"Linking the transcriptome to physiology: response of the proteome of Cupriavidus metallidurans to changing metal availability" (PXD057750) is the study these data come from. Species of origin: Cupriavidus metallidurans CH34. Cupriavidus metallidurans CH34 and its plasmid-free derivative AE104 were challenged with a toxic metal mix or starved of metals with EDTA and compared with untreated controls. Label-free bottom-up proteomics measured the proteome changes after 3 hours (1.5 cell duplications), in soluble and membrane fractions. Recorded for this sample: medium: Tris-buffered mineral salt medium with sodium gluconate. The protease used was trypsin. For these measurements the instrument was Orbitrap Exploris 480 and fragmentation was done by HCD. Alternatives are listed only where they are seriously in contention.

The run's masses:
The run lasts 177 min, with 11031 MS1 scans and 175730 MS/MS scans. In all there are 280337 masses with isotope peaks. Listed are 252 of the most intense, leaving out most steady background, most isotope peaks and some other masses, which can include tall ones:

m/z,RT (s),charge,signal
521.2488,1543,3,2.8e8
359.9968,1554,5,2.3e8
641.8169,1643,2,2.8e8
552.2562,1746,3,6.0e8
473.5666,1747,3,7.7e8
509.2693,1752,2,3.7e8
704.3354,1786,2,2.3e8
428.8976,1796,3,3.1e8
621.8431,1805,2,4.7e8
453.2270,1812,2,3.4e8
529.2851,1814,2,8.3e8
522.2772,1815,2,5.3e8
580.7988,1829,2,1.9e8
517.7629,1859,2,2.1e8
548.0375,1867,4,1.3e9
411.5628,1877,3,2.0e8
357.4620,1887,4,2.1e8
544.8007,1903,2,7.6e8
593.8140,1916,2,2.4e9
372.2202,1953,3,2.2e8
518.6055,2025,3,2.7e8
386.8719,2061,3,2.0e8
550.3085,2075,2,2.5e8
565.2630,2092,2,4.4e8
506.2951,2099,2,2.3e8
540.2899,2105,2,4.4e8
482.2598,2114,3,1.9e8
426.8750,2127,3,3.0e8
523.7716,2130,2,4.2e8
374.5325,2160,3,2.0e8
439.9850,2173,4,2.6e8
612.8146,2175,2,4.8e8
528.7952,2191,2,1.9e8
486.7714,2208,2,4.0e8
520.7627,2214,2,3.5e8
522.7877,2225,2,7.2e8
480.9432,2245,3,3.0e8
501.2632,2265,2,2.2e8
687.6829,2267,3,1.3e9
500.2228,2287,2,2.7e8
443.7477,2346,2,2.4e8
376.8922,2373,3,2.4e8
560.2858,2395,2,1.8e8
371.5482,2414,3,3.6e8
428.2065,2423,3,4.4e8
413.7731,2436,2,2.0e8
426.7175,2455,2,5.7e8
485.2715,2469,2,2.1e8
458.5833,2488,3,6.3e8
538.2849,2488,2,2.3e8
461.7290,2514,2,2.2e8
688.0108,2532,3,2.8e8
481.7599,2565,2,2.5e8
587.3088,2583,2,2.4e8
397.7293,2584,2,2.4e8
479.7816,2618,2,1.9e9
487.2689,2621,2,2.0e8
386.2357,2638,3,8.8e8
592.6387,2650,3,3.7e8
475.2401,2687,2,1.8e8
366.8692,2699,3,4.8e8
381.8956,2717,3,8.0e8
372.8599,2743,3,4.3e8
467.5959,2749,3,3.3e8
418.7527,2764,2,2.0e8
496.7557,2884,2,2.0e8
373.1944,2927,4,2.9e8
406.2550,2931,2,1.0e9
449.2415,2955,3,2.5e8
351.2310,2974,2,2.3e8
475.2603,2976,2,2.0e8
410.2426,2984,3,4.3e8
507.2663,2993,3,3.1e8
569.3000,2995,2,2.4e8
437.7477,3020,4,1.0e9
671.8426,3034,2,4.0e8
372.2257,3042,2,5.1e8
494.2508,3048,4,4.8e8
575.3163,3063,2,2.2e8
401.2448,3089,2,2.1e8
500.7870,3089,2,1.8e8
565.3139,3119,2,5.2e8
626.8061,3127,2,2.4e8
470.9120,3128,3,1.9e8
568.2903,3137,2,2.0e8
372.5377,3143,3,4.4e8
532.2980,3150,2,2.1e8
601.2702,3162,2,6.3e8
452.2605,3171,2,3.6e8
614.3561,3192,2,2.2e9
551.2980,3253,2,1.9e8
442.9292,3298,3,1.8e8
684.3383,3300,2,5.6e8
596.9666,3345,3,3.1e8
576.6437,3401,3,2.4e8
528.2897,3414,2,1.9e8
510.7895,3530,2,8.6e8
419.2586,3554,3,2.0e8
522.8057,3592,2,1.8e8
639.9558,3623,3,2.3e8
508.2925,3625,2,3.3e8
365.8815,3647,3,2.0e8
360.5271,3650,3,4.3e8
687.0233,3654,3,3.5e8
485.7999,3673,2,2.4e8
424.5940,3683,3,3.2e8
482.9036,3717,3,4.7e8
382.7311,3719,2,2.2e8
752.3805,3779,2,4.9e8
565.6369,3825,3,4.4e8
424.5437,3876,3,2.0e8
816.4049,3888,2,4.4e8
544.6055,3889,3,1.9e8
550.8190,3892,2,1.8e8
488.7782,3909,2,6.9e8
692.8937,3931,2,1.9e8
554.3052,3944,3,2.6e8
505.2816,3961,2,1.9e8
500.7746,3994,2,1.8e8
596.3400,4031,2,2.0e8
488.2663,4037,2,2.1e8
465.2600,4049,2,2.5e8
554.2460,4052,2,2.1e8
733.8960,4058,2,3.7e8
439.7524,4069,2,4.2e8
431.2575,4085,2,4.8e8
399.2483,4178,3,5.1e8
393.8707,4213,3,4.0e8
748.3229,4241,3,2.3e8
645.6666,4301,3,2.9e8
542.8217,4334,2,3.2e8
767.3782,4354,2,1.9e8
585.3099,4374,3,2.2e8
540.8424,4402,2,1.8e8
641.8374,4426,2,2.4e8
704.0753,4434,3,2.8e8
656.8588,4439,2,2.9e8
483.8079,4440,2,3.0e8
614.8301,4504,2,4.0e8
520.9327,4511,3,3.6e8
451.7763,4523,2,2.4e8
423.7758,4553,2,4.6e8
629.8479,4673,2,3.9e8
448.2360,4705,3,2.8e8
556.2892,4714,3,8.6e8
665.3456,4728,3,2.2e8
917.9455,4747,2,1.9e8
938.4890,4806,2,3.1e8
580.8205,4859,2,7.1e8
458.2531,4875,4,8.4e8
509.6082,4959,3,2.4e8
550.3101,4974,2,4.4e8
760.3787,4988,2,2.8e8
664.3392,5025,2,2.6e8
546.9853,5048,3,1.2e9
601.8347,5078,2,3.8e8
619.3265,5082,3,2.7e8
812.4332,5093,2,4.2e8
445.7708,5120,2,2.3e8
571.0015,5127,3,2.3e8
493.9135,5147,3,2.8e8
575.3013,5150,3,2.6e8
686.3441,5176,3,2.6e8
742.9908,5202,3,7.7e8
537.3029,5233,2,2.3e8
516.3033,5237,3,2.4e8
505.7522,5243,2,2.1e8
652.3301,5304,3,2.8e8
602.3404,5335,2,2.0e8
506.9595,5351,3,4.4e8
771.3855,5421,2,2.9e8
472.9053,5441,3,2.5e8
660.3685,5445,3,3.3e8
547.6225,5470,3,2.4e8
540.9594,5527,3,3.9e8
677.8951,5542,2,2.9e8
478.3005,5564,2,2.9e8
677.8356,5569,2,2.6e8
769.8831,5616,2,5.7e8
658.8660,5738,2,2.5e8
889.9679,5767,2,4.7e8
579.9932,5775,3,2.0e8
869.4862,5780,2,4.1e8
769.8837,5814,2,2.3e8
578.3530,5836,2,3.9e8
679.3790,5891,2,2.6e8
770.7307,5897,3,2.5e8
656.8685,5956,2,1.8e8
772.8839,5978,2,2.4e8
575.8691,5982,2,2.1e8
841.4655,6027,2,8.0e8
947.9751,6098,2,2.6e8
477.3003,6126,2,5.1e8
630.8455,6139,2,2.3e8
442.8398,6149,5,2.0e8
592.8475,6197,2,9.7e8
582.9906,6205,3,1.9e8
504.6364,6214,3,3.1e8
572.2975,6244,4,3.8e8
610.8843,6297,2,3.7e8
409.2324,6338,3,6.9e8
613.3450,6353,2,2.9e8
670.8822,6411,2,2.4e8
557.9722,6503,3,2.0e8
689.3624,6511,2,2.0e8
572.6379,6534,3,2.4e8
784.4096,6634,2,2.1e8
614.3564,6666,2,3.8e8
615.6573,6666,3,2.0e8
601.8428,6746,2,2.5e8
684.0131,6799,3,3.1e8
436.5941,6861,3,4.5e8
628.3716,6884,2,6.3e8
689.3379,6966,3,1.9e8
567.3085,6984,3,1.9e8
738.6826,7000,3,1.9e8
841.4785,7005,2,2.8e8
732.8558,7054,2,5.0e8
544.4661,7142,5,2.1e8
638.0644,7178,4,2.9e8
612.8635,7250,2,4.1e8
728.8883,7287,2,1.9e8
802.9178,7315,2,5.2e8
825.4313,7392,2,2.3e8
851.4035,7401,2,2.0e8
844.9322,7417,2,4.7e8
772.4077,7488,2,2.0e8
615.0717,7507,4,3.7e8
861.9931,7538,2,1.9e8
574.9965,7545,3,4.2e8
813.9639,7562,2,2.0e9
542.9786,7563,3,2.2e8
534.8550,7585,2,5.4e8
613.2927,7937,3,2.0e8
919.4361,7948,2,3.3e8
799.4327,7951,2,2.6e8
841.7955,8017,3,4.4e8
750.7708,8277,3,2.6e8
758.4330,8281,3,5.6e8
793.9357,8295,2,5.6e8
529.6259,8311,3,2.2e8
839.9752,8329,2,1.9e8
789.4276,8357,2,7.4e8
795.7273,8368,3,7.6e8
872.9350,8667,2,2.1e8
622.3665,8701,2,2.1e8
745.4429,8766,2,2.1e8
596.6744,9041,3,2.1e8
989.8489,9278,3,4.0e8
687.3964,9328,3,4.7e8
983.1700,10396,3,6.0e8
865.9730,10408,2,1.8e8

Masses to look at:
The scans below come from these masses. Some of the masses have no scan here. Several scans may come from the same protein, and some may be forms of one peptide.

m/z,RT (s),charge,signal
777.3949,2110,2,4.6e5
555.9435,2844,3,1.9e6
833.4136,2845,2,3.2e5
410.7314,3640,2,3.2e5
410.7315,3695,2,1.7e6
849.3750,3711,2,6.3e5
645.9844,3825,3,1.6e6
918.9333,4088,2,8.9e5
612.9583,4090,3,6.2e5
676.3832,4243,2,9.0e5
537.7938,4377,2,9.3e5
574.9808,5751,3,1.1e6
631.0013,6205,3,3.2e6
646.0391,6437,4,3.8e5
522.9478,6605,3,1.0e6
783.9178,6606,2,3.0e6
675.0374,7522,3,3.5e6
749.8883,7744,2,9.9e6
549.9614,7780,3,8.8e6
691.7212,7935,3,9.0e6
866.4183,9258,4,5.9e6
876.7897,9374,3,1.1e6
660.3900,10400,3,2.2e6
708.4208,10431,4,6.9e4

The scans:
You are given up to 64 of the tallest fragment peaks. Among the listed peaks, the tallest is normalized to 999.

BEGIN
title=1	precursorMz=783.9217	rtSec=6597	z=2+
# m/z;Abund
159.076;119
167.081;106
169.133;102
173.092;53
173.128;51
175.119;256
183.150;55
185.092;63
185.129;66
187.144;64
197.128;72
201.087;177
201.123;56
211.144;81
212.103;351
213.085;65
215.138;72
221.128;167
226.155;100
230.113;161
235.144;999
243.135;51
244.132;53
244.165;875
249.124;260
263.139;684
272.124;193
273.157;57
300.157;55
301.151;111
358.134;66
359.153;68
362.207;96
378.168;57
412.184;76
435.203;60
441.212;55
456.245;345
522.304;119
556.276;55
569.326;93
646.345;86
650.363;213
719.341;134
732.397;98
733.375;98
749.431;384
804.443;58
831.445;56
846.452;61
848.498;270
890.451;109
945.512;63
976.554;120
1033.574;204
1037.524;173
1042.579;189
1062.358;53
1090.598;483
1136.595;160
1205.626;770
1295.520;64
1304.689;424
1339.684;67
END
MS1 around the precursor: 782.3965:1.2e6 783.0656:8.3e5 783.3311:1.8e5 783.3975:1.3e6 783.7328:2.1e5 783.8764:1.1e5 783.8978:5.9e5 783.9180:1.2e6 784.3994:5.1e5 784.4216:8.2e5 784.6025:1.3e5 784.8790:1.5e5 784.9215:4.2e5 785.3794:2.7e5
Candidate: VYVDGGQVVQSFLR (90%)
Source protein: Deaminase-reductase (RibD domain) (Rmet_5103, Q1LD14)
Peak annotations:
- 175.119: y1
- 522.304: y4
- 650.363: y5
- 749.431: y6
- 848.498: y7
- 976.554: y8
- 1033.574: y9
- 1090.598: y10
- 1205.626: y11
- 1304.689: y12
- 263.139: b2
- 362.207: b3
- 719.341: b7
- 732.397: y6-NH3
- 235.144: a2
- 272.124: VDG internal
- 358.134: DGGQ internal
- 378.168: YVD internal
Likely interfering peptide: ASAAEVFSAYLPDPK (2+, m/z 783.40): b2 159.076, b3 230.113, y2 244.165, b4 301.151, y4 456.245, y5 569.326, y9 1037.524, y10 1136.595

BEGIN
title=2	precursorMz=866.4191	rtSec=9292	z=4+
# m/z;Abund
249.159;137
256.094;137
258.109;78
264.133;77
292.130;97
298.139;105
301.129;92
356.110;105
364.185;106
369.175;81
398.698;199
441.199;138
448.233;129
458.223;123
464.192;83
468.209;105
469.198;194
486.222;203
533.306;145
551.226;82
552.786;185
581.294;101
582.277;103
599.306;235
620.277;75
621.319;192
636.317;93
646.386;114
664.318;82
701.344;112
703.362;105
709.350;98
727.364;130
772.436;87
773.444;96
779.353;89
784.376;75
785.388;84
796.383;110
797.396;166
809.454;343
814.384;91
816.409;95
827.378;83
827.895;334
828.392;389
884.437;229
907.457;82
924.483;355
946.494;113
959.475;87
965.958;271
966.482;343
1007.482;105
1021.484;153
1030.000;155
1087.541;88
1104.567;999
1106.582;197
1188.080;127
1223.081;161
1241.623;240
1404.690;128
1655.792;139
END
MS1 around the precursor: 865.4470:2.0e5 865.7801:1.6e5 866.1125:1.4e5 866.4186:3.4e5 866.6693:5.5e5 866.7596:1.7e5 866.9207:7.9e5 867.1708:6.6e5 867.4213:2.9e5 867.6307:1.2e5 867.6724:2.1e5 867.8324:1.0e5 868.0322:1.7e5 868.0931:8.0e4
Candidate: unidentified

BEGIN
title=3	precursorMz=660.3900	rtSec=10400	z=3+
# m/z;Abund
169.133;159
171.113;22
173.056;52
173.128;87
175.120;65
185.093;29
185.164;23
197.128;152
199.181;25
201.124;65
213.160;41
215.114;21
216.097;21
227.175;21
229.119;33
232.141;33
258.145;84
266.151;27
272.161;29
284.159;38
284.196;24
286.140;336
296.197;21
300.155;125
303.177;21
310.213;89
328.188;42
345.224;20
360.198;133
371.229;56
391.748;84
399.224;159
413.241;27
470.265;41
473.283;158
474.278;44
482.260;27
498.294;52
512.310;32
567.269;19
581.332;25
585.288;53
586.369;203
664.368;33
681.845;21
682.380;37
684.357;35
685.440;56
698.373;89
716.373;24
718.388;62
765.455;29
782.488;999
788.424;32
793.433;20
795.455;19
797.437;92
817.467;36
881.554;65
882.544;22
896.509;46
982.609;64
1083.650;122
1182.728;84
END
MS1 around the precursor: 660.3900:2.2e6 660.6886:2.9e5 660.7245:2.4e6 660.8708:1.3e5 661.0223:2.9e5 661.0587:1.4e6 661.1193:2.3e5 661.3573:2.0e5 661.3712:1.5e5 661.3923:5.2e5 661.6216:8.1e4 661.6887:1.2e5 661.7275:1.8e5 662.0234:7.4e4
Candidate: DGLIADLVVTTVPVLIGAGR (99%)
Source protein: Deaminase-reductase (RibD domain) (Rmet_5103, Q1LD14)
Peak annotations:
- 175.120: y1
- 232.141: y2
- 303.177: y3
- 360.198: y4
- 473.283: y5
- 586.369: y6
- 685.440: y7
- 782.488: y8
- 391.748: y8++
- 881.554: y9
- 982.609: y10
- 1083.650: y11
- 1182.728: y12
- 173.056: b2
- 286.140: b3
- 399.224: b4
- 470.265: b5
- 585.288: b6
- 698.373: b7
- 797.437: b8
- 896.509: b9
- 215.114: y2-NH3
- 765.455: y8-NH3
- 567.269: b6-H2O
- 258.145: a3
- 371.229: a4
- 169.133: VP-CO internal
- 171.113: GL internal
- 173.128: VT-CO internal
- 185.164: LV-CO internal
- 197.128: VP internal
- 199.181: LI-CO internal
- 201.124: VT internal
- 213.160: LV internal
- 227.175: LI internal
- 229.119: DL internal
- 284.196: GLI internal
- 296.197: VPV internal
- 300.155: IAD internal
- 310.213: PVL internal
- 328.188: DLV internal
- 413.241: LIAD internal

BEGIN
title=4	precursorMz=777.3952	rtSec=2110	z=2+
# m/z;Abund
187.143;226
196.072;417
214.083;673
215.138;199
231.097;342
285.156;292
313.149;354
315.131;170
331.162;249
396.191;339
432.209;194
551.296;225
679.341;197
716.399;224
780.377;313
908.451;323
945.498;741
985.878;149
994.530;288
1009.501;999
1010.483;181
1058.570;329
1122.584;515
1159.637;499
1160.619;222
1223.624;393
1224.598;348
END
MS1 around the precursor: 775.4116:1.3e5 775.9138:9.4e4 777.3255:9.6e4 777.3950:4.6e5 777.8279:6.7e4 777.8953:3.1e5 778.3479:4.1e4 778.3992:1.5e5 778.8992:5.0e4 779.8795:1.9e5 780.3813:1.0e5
Candidate: GSSVTLTQTQM(ox)GTVK (99%)
Source protein: Membrane fusion protein heavy metal cation tricomponent efflux ZniB(CzcB-like)(RND-HME-MFP) (zniB, Q1LCE7)
Peak annotations:
- 679.341: y6
- 908.451: y8
- 1009.501: y9
- 1122.584: y10
- 1223.624: y11
- 331.162: b4
- 432.209: b5
- 716.399: y7-CH4SO
- 945.498: y9-CH4SO
- 1159.637: y11-CH4SO
- 214.083: b3-H2O
- 313.149: b4-H2O
- 187.143: TL-CO internal
- 215.138: TL internal

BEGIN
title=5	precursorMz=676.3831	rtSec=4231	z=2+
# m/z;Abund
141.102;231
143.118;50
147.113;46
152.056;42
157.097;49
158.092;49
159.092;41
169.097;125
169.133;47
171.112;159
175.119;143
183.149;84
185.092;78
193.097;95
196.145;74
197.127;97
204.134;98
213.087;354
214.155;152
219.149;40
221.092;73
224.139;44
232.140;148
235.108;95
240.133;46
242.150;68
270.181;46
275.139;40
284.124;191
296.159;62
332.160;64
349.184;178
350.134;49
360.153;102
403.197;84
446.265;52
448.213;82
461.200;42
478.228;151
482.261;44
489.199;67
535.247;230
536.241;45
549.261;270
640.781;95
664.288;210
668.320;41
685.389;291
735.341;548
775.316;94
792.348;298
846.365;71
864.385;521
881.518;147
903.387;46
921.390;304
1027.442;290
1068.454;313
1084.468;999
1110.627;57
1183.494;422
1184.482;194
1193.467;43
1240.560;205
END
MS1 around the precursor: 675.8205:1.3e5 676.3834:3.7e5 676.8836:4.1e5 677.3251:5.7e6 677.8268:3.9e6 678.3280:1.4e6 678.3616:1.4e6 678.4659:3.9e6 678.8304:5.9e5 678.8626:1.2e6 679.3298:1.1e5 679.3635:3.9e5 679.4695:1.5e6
Candidate: QLAGTPVPAALEGK (90%)
Source protein: Deaminase-reductase (RibD domain) (Rmet_5103, Q1LD14)
Peak annotations:
- 147.113: y1
- 204.134: y2
- 446.265: y4
- 685.389: y7
- 881.518: y9
- 1110.627: y12
- 242.150: b2
- 224.139: b2-H2O
- 296.159: b3-NH3
- 214.155: a2
Likely interfering peptide: LGVGYEWAESSR (2+, m/z 677.33): b2 171.112, y1 175.119, b3 270.181, y3 349.184, y4 478.228, y5 549.261, y6 735.341, y7 864.385, y9 1084.468, y11 1240.560

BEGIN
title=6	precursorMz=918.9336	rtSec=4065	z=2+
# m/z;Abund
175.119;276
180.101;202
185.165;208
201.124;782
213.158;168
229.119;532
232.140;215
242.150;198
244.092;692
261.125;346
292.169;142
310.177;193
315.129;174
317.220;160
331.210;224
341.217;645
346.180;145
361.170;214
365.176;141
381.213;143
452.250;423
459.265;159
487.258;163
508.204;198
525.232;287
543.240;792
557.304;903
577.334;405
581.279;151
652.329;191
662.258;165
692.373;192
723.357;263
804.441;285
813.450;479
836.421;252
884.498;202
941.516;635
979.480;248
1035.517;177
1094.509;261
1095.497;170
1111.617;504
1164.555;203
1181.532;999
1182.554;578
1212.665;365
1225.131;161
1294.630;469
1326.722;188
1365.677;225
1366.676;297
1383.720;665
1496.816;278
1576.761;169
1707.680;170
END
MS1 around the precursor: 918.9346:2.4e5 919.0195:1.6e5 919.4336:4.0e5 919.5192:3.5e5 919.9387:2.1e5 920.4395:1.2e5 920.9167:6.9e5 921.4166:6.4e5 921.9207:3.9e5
Candidate: DLDQAISDQQAAEAAYK (99%)
Source protein: Membrane fusion protein heavy metal cation tricomponent efflux ZniB(CzcB-like)(RND-HME-MFP) (zniB, Q1LCE7)
Peak annotations:
- 310.177: y2
- 381.213: y3
- 452.250: y4
- 652.329: y6
- 723.357: y7
- 979.480: y9
- 1094.509: y10
- 1181.532: y11
- 1294.630: y12
- 1365.677: y13
- 229.119: b2
- 543.240: b5
- 525.232: b5-H2O
- 201.124: a2
- 315.129: DQA internal
- 1366.676: y13 isotope

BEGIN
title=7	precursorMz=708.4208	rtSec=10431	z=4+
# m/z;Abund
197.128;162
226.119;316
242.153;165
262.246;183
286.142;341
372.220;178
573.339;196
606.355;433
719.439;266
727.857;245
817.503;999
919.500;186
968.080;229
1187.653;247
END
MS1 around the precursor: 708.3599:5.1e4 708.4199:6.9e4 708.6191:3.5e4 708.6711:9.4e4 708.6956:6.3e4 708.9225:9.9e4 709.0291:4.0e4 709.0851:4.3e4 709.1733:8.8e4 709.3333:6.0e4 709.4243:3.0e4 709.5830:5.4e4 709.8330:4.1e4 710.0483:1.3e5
Candidate: DGLIADLVVTTVPVLIGAGRPLFGALPR (60%)
Source protein: Deaminase-reductase (RibD domain) (Rmet_5103, Q1LD14), if the peptide is right
Peak annotations:
- 606.355: y12++
- 719.439: y14++
- 817.503: y16++
- 968.080: y19++
- 286.142: b3
- 197.128: VP internal

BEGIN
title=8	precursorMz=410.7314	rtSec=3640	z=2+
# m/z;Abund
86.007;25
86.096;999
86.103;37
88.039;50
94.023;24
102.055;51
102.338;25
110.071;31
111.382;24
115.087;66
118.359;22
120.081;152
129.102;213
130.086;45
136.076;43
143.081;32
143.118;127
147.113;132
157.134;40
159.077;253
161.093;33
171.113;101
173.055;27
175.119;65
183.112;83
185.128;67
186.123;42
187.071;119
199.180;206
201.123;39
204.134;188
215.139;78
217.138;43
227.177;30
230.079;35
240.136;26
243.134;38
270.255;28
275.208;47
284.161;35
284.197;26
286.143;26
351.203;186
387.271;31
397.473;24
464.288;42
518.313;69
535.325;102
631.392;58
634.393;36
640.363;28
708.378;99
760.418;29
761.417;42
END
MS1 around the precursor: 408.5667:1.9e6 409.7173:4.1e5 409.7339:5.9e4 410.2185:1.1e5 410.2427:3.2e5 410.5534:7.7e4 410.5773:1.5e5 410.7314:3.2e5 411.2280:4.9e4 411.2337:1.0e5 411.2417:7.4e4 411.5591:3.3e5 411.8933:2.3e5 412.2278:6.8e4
Candidate: DAVAIFGK (99%)
Source protein: Membrane fusion protein heavy metal cation tricomponent efflux ZniB(CzcB-like)(RND-HME-MFP) (zniB, Q1LCE7)
Peak annotations:
- 147.113: y1
- 204.134: y2
- 351.203: y3
- 464.288: y4
- 535.325: y5
- 634.393: y6
- 187.071: b2
- 286.143: b3
- 129.102: y1-H2O
- 130.086: y1-NH3
- 186.123: y2-H2O
- 88.039: a1
- 159.077: a2
- 143.118: AV-CO internal
- 157.134: AI-CO internal
- 171.113: AV internal
- 185.128: AI internal
- 284.197: VAI internal
- 86.096: imm L/I
- 120.081: imm F

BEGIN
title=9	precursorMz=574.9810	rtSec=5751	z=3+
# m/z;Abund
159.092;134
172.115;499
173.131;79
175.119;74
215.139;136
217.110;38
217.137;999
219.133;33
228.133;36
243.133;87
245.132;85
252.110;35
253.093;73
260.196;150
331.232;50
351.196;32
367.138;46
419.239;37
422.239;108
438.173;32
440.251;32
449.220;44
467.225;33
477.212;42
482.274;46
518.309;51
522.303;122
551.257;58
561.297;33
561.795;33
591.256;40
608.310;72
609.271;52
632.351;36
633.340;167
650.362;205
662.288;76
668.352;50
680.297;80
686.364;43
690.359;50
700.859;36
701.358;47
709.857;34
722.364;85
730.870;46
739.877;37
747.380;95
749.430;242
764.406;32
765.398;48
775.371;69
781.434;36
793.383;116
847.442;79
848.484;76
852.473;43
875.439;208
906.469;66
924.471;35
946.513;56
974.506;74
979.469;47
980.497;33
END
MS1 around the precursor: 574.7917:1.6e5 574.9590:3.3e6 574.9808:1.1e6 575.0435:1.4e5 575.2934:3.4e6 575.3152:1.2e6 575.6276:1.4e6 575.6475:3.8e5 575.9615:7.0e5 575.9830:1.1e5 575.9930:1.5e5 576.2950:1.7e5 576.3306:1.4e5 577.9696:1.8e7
Against scan 1, the neutral mass is about 156.09 Da heavier. Shared peaks include that scan's y1, y4, y5 and y6. Moved by the same mass: that scan's b2 to 419.239 (b3 here), b3 to 518.309 (b4 here), b7 to 875.439 (b8 here).
Candidate: RVYVDGGQVVQSFLR (99%)
Source protein: Deaminase-reductase (RibD domain) (Rmet_5103, Q1LD14)
Peak annotations:
- 175.119: y1
- 522.303: y4
- 650.362: y5
- 749.430: y6
- 419.239: b3
- 518.309: b4
- 633.340: b5
- 690.359: b6
- 747.380: b7
- 875.439: b8
- 974.506: b9
- 632.351: y5-H2O
- 709.857: b13-NH3++
- 847.442: a8
- 946.513: a9

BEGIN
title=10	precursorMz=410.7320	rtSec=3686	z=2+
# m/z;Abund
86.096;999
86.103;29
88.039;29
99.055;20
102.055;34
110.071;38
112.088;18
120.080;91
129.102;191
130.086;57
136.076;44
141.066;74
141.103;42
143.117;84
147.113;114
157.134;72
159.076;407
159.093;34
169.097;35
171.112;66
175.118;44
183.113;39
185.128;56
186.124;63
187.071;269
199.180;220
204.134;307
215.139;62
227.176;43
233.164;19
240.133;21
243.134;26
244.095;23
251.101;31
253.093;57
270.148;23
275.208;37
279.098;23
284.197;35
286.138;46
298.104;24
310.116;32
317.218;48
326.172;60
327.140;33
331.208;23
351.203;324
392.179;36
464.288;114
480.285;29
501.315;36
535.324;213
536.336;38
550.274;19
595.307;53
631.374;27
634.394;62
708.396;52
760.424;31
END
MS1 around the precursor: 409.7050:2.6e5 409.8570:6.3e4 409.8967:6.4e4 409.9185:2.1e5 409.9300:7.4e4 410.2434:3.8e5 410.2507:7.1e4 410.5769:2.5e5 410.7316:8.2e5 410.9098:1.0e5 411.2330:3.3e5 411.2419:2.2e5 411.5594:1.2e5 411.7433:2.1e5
The same precursor as scan 8. Shared peaks include that scan's b2, b3, y1, y2, y3, y4, y5 and y6.
Candidate: DAVAIFGK (99%)
Source protein: Membrane fusion protein heavy metal cation tricomponent efflux ZniB(CzcB-like)(RND-HME-MFP) (zniB, Q1LCE7)
Peak annotations:
- 147.113: y1
- 204.134: y2
- 351.203: y3
- 464.288: y4
- 535.324: y5
- 634.394: y6
- 187.071: b2
- 286.138: b3
- 129.102: y1-H2O
- 130.086: y1-NH3
- 186.124: y2-H2O
- 88.039: a1
- 159.076: a2
- 143.117: AV-CO internal
- 157.134: AI-CO internal
- 171.112: AV internal
- 185.128: AI internal
- 284.197: VAI internal
- 86.096: imm L/I
- 120.080: imm F

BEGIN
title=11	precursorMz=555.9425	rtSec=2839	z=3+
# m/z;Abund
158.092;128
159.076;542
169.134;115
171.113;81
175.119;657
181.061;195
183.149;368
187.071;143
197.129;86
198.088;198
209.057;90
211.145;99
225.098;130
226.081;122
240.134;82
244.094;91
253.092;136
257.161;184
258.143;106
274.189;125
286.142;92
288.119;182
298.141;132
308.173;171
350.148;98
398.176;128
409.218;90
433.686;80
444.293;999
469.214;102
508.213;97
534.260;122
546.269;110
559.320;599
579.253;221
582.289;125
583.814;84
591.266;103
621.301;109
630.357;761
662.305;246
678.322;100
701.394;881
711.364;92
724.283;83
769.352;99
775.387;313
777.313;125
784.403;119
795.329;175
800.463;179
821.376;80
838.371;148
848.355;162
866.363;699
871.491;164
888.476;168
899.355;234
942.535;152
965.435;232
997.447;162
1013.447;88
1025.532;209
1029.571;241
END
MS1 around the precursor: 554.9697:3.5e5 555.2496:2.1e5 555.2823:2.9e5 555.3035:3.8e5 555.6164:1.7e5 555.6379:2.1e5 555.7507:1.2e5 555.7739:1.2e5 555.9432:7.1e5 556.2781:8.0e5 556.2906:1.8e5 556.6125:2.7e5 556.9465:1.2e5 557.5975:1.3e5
Candidate: TGEPDHSAAVAADGLVR (99%)
Source protein: Membrane fusion protein heavy metal cation tricomponent efflux ZniB(CzcB-like)(RND-HME-MFP) (zniB, Q1LCE7)
Peak annotations:
- 175.119: y1
- 274.189: y2
- 444.293: y4
- 559.320: y5
- 630.357: y6
- 701.394: y7
- 800.463: y8
- 871.491: y9
- 942.535: y10
- 1029.571: y11
- 583.814: y12++
- 159.076: b2
- 288.119: b3
- 724.283: b7
- 795.329: b8
- 866.363: b9
- 433.686: b9++
- 965.435: b10
- 158.092: y1-NH3
- 257.161: y2-NH3
- 777.313: b8-H2O
- 848.355: b9-H2O
- 838.371: a9
- 171.113: AV internal
- 187.071: GE internal
- 225.098: HS internal
- 244.094: ADG internal
- 253.092: DH internal
- 286.142: DGL internal
- 350.148: PDH internal
- 508.213: PDHSA internal
- 579.253: PDHSAA internal

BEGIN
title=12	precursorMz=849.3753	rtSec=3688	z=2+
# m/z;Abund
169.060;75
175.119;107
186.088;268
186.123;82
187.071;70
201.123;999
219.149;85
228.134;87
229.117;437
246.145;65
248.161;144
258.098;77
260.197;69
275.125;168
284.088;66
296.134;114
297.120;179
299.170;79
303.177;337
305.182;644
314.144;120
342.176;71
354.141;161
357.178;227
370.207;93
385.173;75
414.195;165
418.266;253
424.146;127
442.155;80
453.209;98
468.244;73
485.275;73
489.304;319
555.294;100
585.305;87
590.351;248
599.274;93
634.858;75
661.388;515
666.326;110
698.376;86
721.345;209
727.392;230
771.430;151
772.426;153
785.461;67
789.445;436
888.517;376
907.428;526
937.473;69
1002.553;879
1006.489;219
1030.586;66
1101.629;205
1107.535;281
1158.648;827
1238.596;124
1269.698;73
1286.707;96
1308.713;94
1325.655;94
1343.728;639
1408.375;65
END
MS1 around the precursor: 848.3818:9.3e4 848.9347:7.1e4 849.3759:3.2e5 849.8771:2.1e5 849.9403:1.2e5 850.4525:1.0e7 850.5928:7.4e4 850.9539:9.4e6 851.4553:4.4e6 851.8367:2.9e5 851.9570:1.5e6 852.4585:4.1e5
Candidate: EGDGTMTVWTTTDQR (99%)
Source protein: Membrane fusion protein heavy metal cation tricomponent efflux ZniB(CzcB-like)(RND-HME-MFP) (zniB, Q1LCE7)
Peak annotations:
- 175.119: y1
- 303.177: y2
- 721.345: y6
- 907.428: y7
- 1006.489: y8
- 1107.535: y9
- 1238.596: y10
- 187.071: b2
- 169.060: b2-H2O
- 284.088: b3-H2O
- 442.155: b5-H2O

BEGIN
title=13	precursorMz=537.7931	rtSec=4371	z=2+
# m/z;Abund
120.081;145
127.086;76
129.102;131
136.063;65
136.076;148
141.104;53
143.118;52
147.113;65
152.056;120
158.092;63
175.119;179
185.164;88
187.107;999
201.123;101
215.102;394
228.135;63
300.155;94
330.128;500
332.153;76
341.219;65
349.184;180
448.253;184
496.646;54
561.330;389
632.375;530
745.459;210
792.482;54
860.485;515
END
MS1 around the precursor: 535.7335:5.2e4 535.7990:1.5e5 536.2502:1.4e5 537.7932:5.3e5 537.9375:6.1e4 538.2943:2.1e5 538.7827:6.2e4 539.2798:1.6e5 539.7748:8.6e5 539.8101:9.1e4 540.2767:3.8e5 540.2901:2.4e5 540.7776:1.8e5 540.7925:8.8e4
Candidate: DVDLALVSSR (99%)
Source protein: Deaminase-reductase (RibD domain) (Rmet_5103, Q1LD14)
Peak annotations:
- 175.119: y1
- 349.184: y3
- 448.253: y4
- 561.330: y5
- 632.375: y6
- 745.459: y7
- 860.485: y8
- 215.102: b2
- 330.128: b3
- 158.092: y1-NH3
- 332.153: y3-NH3
- 187.107: a2
- 300.155: DLA internal

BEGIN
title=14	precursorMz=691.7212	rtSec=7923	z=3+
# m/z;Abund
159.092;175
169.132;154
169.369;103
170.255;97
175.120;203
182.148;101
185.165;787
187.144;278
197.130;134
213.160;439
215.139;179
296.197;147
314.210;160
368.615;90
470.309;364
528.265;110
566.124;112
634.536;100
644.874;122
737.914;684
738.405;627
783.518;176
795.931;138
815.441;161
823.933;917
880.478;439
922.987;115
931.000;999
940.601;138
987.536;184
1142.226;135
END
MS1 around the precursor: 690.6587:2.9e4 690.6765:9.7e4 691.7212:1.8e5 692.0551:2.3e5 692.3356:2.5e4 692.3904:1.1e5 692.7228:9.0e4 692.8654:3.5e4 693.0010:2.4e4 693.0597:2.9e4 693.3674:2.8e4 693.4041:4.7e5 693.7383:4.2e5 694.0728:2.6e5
Candidate: VLTLGDWAYDRPVLVLSR (99%)
Source protein: Deaminase-reductase (RibD domain) (Rmet_5103, Q1LD14)
Peak annotations:
- 175.120: y1
- 783.518: y7
- 470.309: y8++
- 644.874: y11++
- 737.914: y12++
- 823.933: y14++
- 880.478: y15++
- 931.000: y16++
- 987.536: y17++
- 213.160: b2
- 314.210: b3
- 296.197: b3-H2O
- 185.165: a2
- 169.132: PV-CO internal
- 187.144: LT-CO internal
- 197.130: PV internal
- 215.139: LT internal
- 159.092: imm W

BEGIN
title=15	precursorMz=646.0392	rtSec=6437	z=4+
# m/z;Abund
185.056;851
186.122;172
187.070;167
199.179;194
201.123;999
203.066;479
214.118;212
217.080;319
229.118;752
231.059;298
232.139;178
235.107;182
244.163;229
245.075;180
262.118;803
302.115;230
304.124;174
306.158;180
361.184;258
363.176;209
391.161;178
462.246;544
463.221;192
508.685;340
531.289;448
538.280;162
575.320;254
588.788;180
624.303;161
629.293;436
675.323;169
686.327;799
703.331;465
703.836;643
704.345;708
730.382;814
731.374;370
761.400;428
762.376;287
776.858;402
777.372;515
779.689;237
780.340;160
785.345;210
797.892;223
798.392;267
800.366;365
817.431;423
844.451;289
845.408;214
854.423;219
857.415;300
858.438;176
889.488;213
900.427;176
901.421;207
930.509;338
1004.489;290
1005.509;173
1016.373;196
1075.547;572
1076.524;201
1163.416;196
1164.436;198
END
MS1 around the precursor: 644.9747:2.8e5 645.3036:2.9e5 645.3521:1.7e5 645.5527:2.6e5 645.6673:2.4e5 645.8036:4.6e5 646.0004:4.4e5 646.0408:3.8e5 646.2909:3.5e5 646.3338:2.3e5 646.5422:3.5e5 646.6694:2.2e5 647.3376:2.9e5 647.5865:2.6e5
Candidate: DDPAEDHGYMDFIADKDAIVMGR (90%)
Source protein: Deaminase-reductase (RibD domain) (Rmet_5103, Q1LD14)
Peak annotations:
- 232.139: y2
- 363.176: y3
- 462.246: y4
- 575.320: y5
- 761.400: y7
- 889.488: y8
- 1075.547: y10
- 538.280: y10++
- 901.421: y16++
- 231.059: b2
- 203.066: a2

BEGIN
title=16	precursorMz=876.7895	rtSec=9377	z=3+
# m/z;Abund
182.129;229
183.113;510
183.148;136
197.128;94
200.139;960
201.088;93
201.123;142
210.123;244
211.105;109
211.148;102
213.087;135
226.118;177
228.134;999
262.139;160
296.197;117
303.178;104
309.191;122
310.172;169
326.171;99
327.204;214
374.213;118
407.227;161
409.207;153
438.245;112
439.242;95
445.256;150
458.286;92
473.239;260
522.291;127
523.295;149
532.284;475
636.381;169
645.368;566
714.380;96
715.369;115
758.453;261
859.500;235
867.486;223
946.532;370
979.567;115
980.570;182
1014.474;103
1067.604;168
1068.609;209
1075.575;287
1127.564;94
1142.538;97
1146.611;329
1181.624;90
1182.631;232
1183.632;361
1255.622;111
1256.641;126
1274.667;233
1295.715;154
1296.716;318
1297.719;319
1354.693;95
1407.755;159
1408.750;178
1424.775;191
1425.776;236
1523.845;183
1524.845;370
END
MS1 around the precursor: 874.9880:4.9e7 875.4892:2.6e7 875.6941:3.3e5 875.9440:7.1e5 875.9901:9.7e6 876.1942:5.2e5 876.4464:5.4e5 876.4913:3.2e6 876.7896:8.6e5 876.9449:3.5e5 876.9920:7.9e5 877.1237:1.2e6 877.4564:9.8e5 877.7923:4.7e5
Candidate: GAPLFDIESPDLVQAESTLISAAGAR (99%)
Source protein: Membrane fusion protein heavy metal cation tricomponent efflux ZniB(CzcB-like)(RND-HME-MFP) (zniB, Q1LCE7)
Peak annotations:
- 303.178: y3
- 374.213: y4
- 445.256: y5
- 532.284: y6
- 645.368: y7
- 758.453: y8
- 859.500: y9
- 946.532: y10
- 1075.575: y11
- 1146.611: y12
- 1274.667: y13
- 226.118: b3
- 714.380: b7
- 1142.538: b11
- 1255.622: b12
- 1354.693: b13
- 326.171: PDL internal
- 473.239: PLFD internal
- 715.369: PLFDIE internal

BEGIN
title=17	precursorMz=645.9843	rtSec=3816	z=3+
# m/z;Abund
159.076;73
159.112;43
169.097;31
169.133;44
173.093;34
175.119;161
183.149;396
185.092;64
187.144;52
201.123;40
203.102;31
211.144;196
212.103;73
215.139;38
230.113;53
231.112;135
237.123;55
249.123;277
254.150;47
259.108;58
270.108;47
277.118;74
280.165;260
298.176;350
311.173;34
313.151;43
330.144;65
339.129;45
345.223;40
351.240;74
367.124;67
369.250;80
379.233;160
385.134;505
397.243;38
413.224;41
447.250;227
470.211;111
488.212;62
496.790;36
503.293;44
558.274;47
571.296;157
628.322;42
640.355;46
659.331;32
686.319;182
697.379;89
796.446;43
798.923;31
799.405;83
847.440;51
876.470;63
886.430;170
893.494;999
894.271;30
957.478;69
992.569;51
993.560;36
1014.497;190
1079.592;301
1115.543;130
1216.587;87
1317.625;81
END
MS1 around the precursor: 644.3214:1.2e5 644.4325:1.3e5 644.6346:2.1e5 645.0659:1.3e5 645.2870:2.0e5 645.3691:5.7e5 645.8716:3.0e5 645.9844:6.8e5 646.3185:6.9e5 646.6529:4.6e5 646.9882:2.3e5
Candidate: EFAGTITTTGASIDSATHR (99%)
Source protein: Membrane fusion protein heavy metal cation tricomponent efflux ZniB(CzcB-like)(RND-HME-MFP) (zniB, Q1LCE7)
Peak annotations:
- 175.119: y1
- 413.224: y3
- 571.296: y5
- 686.319: y6
- 799.405: y7
- 886.430: y8
- 957.478: y9
- 1014.497: y10
- 1115.543: y11
- 558.274: y11++
- 1216.587: y12
- 1317.625: y13
- 659.331: y13++
- 277.118: b2
- 259.108: b2-H2O
- 330.144: b3-H2O
- 488.212: b5-H2O
- 249.123: a2
- 212.103: AGT-H2O internal
- 230.113: AGT internal

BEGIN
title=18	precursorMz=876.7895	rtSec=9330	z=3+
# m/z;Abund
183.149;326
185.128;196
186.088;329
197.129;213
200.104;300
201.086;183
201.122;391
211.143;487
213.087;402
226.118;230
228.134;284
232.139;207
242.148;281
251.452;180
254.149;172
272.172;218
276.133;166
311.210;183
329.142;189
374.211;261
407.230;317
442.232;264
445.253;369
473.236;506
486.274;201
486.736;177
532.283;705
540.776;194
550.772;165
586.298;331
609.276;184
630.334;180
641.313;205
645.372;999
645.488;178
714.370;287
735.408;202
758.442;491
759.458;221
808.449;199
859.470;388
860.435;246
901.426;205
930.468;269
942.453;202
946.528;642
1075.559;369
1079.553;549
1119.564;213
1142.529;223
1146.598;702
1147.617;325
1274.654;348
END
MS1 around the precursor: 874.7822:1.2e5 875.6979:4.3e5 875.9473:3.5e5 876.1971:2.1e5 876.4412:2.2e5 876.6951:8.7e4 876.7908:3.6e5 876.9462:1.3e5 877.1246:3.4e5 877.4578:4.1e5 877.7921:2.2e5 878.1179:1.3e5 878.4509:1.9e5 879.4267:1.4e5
The same precursor as scan 16. Shared peaks include scan 16's y5, y6, y7, y8, y10, y11, y12 and y13.
Candidate: GAPLFDIESPDLVQAESTLISAAGAR (99%)
Source protein: Membrane fusion protein heavy metal cation tricomponent efflux ZniB(CzcB-like)(RND-HME-MFP) (zniB, Q1LCE7)
Peak annotations:
- 374.211: y4
- 445.253: y5
- 532.283: y6
- 645.372: y7
- 758.442: y8
- 946.528: y10
- 1075.559: y11
- 1146.598: y12
- 1274.654: y13
- 226.118: b3
- 486.274: b5
- 714.370: b7
- 930.468: b9
- 1142.529: b11
- 735.408: y15-NH3++
- 200.104: AAG internal
- 329.142: QAE internal
- 473.236: PLFD internal

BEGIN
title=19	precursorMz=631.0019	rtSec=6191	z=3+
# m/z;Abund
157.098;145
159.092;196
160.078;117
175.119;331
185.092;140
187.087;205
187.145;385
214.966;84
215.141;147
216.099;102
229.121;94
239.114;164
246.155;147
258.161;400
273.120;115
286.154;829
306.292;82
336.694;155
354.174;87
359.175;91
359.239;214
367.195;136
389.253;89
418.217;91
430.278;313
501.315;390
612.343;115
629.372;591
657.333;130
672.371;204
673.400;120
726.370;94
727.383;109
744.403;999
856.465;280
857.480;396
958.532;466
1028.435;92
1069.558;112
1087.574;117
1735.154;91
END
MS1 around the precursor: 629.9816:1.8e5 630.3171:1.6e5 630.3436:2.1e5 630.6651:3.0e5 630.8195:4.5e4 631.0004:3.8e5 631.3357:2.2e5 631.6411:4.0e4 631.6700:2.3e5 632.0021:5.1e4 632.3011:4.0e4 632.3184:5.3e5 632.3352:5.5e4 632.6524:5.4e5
Candidate: no reliable match

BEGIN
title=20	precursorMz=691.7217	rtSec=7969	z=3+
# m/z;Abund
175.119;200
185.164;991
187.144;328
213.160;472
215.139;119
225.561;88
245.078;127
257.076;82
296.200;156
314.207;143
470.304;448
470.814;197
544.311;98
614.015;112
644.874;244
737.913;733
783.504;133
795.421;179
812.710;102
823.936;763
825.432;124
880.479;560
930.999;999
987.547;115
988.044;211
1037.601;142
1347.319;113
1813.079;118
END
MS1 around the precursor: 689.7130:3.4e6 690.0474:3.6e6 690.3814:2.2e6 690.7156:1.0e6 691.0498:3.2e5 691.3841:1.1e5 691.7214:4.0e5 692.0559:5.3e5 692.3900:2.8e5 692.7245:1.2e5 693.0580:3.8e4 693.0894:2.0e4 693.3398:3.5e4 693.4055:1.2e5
The same precursor as scan 14. Recurring here: scan 14's y7, y8++, y11++, y12++, y14++, y15++, y16++ and y17++.
Candidate: VLTLGDWAYDRPVLVLSR (99%)
Source protein: Deaminase-reductase (RibD domain) (Rmet_5103, Q1LD14)
Peak annotations:
- 175.119: y1
- 783.504: y7
- 470.304: y8++
- 644.874: y11++
- 737.913: y12++
- 795.421: y13++
- 823.936: y14++
- 880.479: y15++
- 930.999: y16++
- 987.547: y17++
- 213.160: b2
- 314.207: b3
- 1037.601: y9-NH3
- 296.200: b3-H2O
- 185.164: a2
- 187.144: LT-CO internal
- 215.139: LT internal
- 988.044: y17++ isotope

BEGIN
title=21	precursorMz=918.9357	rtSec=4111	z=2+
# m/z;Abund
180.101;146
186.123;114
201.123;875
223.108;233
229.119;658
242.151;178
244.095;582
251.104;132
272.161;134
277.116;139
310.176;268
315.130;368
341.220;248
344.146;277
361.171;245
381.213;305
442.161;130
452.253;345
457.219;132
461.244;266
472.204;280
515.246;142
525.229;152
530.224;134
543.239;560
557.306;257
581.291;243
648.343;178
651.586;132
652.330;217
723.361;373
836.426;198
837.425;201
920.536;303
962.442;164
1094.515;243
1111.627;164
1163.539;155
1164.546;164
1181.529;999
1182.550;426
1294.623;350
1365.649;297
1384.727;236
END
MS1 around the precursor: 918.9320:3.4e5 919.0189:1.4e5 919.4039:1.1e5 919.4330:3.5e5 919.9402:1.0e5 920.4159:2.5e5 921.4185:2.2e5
The same precursor as scan 6. The peaks in common include that scan's y3, y4, y6, y7, y10, y11, y12 and y13.
Candidate: DLDQAISDQQAAEAAYK (99%)
Source protein: Membrane fusion protein heavy metal cation tricomponent efflux ZniB(CzcB-like)(RND-HME-MFP) (zniB, Q1LCE7)
Peak annotations:
- 310.176: y2
- 381.213: y3
- 452.253: y4
- 581.291: y5
- 652.330: y6
- 723.361: y7
- 1094.515: y10
- 1181.529: y11
- 1294.623: y12
- 1365.649: y13
- 229.119: b2
- 344.146: b3
- 472.204: b4
- 543.239: b5
- 962.442: y9-NH3
- 1163.539: y11-H2O
- 525.229: b5-H2O
- 201.123: a2
- 515.246: a5
- 244.095: DQ internal
- 272.161: AIS internal
- 315.130: DQA internal
- 1164.546: y11-H2O isotope

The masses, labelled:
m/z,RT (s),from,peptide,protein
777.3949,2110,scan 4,GSSVTLTQTQM(ox)GTVK,zniB
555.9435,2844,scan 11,TGEPDHSAAVAADGLVR,zniB
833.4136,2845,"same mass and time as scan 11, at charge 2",TGEPDHSAAVAADGLVR,zniB
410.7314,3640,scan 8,DAVAIFGK,zniB
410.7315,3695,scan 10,DAVAIFGK,zniB
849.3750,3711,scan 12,EGDGTMTVWTTTDQR,zniB
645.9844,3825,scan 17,EFAGTITTTGASIDSATHR,zniB
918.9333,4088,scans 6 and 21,DLDQAISDQQAAEAAYK,zniB
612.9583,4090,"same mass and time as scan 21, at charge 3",DLDQAISDQQAAEAAYK,zniB
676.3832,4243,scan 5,QLAGTPVPAALEGK,Deaminase-reductase (RibD domain) (Q1LD14)
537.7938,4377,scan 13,DVDLALVSSR,Deaminase-reductase (RibD domain) (Q1LD14)
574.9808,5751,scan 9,RVYVDGGQVVQSFLR,Deaminase-reductase (RibD domain) (Q1LD14)
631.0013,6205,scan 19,unlabelled,-
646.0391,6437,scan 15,DDPAEDHGYMDFIADKDAIVMGR,Deaminase-reductase (RibD domain) (Q1LD14)
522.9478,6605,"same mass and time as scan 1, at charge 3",VYVDGGQVVQSFLR,Deaminase-reductase (RibD domain) (Q1LD14)
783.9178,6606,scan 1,VYVDGGQVVQSFLR,Deaminase-reductase (RibD domain) (Q1LD14)
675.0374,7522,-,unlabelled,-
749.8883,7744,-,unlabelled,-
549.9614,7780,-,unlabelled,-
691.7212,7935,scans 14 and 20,VLTLGDWAYDRPVLVLSR,Deaminase-reductase (RibD domain) (Q1LD14)
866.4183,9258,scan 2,unlabelled,-
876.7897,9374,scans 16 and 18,GAPLFDIESPDLVQAESTLISAAGAR,zniB
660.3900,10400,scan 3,DGLIADLVVTTVPVLIGAGR,Deaminase-reductase (RibD domain) (Q1LD14)
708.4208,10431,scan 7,DGLIADLVVTTVPVLIGAGRPLFGALPR (uncertain),"Deaminase-reductase (RibD domain) (Q1LD14), if the peptide is right"

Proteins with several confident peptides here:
- Scans 1, 3, 5, 9, 13, 14, 15 and 20: 7 peptides of Deaminase-reductase (RibD domain) (Rmet_5103, Q1LD14). These scans cover residues 30-52, 58-89, 111-145 and 154-163 of its 177 residues. Scan 7 may belong here too.
- Scans 4, 6, 8, 10, 11, 12, 16, 17, 18 and 21: 7 peptides of Membrane fusion protein heavy metal cation tricomponent efflux ZniB(CzcB-like)(RND-HME-MFP) (zniB, Q1LCE7). These scans cover residues 56-70, 121-146, 169-185, 189-196, 283-301 and 327-358 of its 404 residues.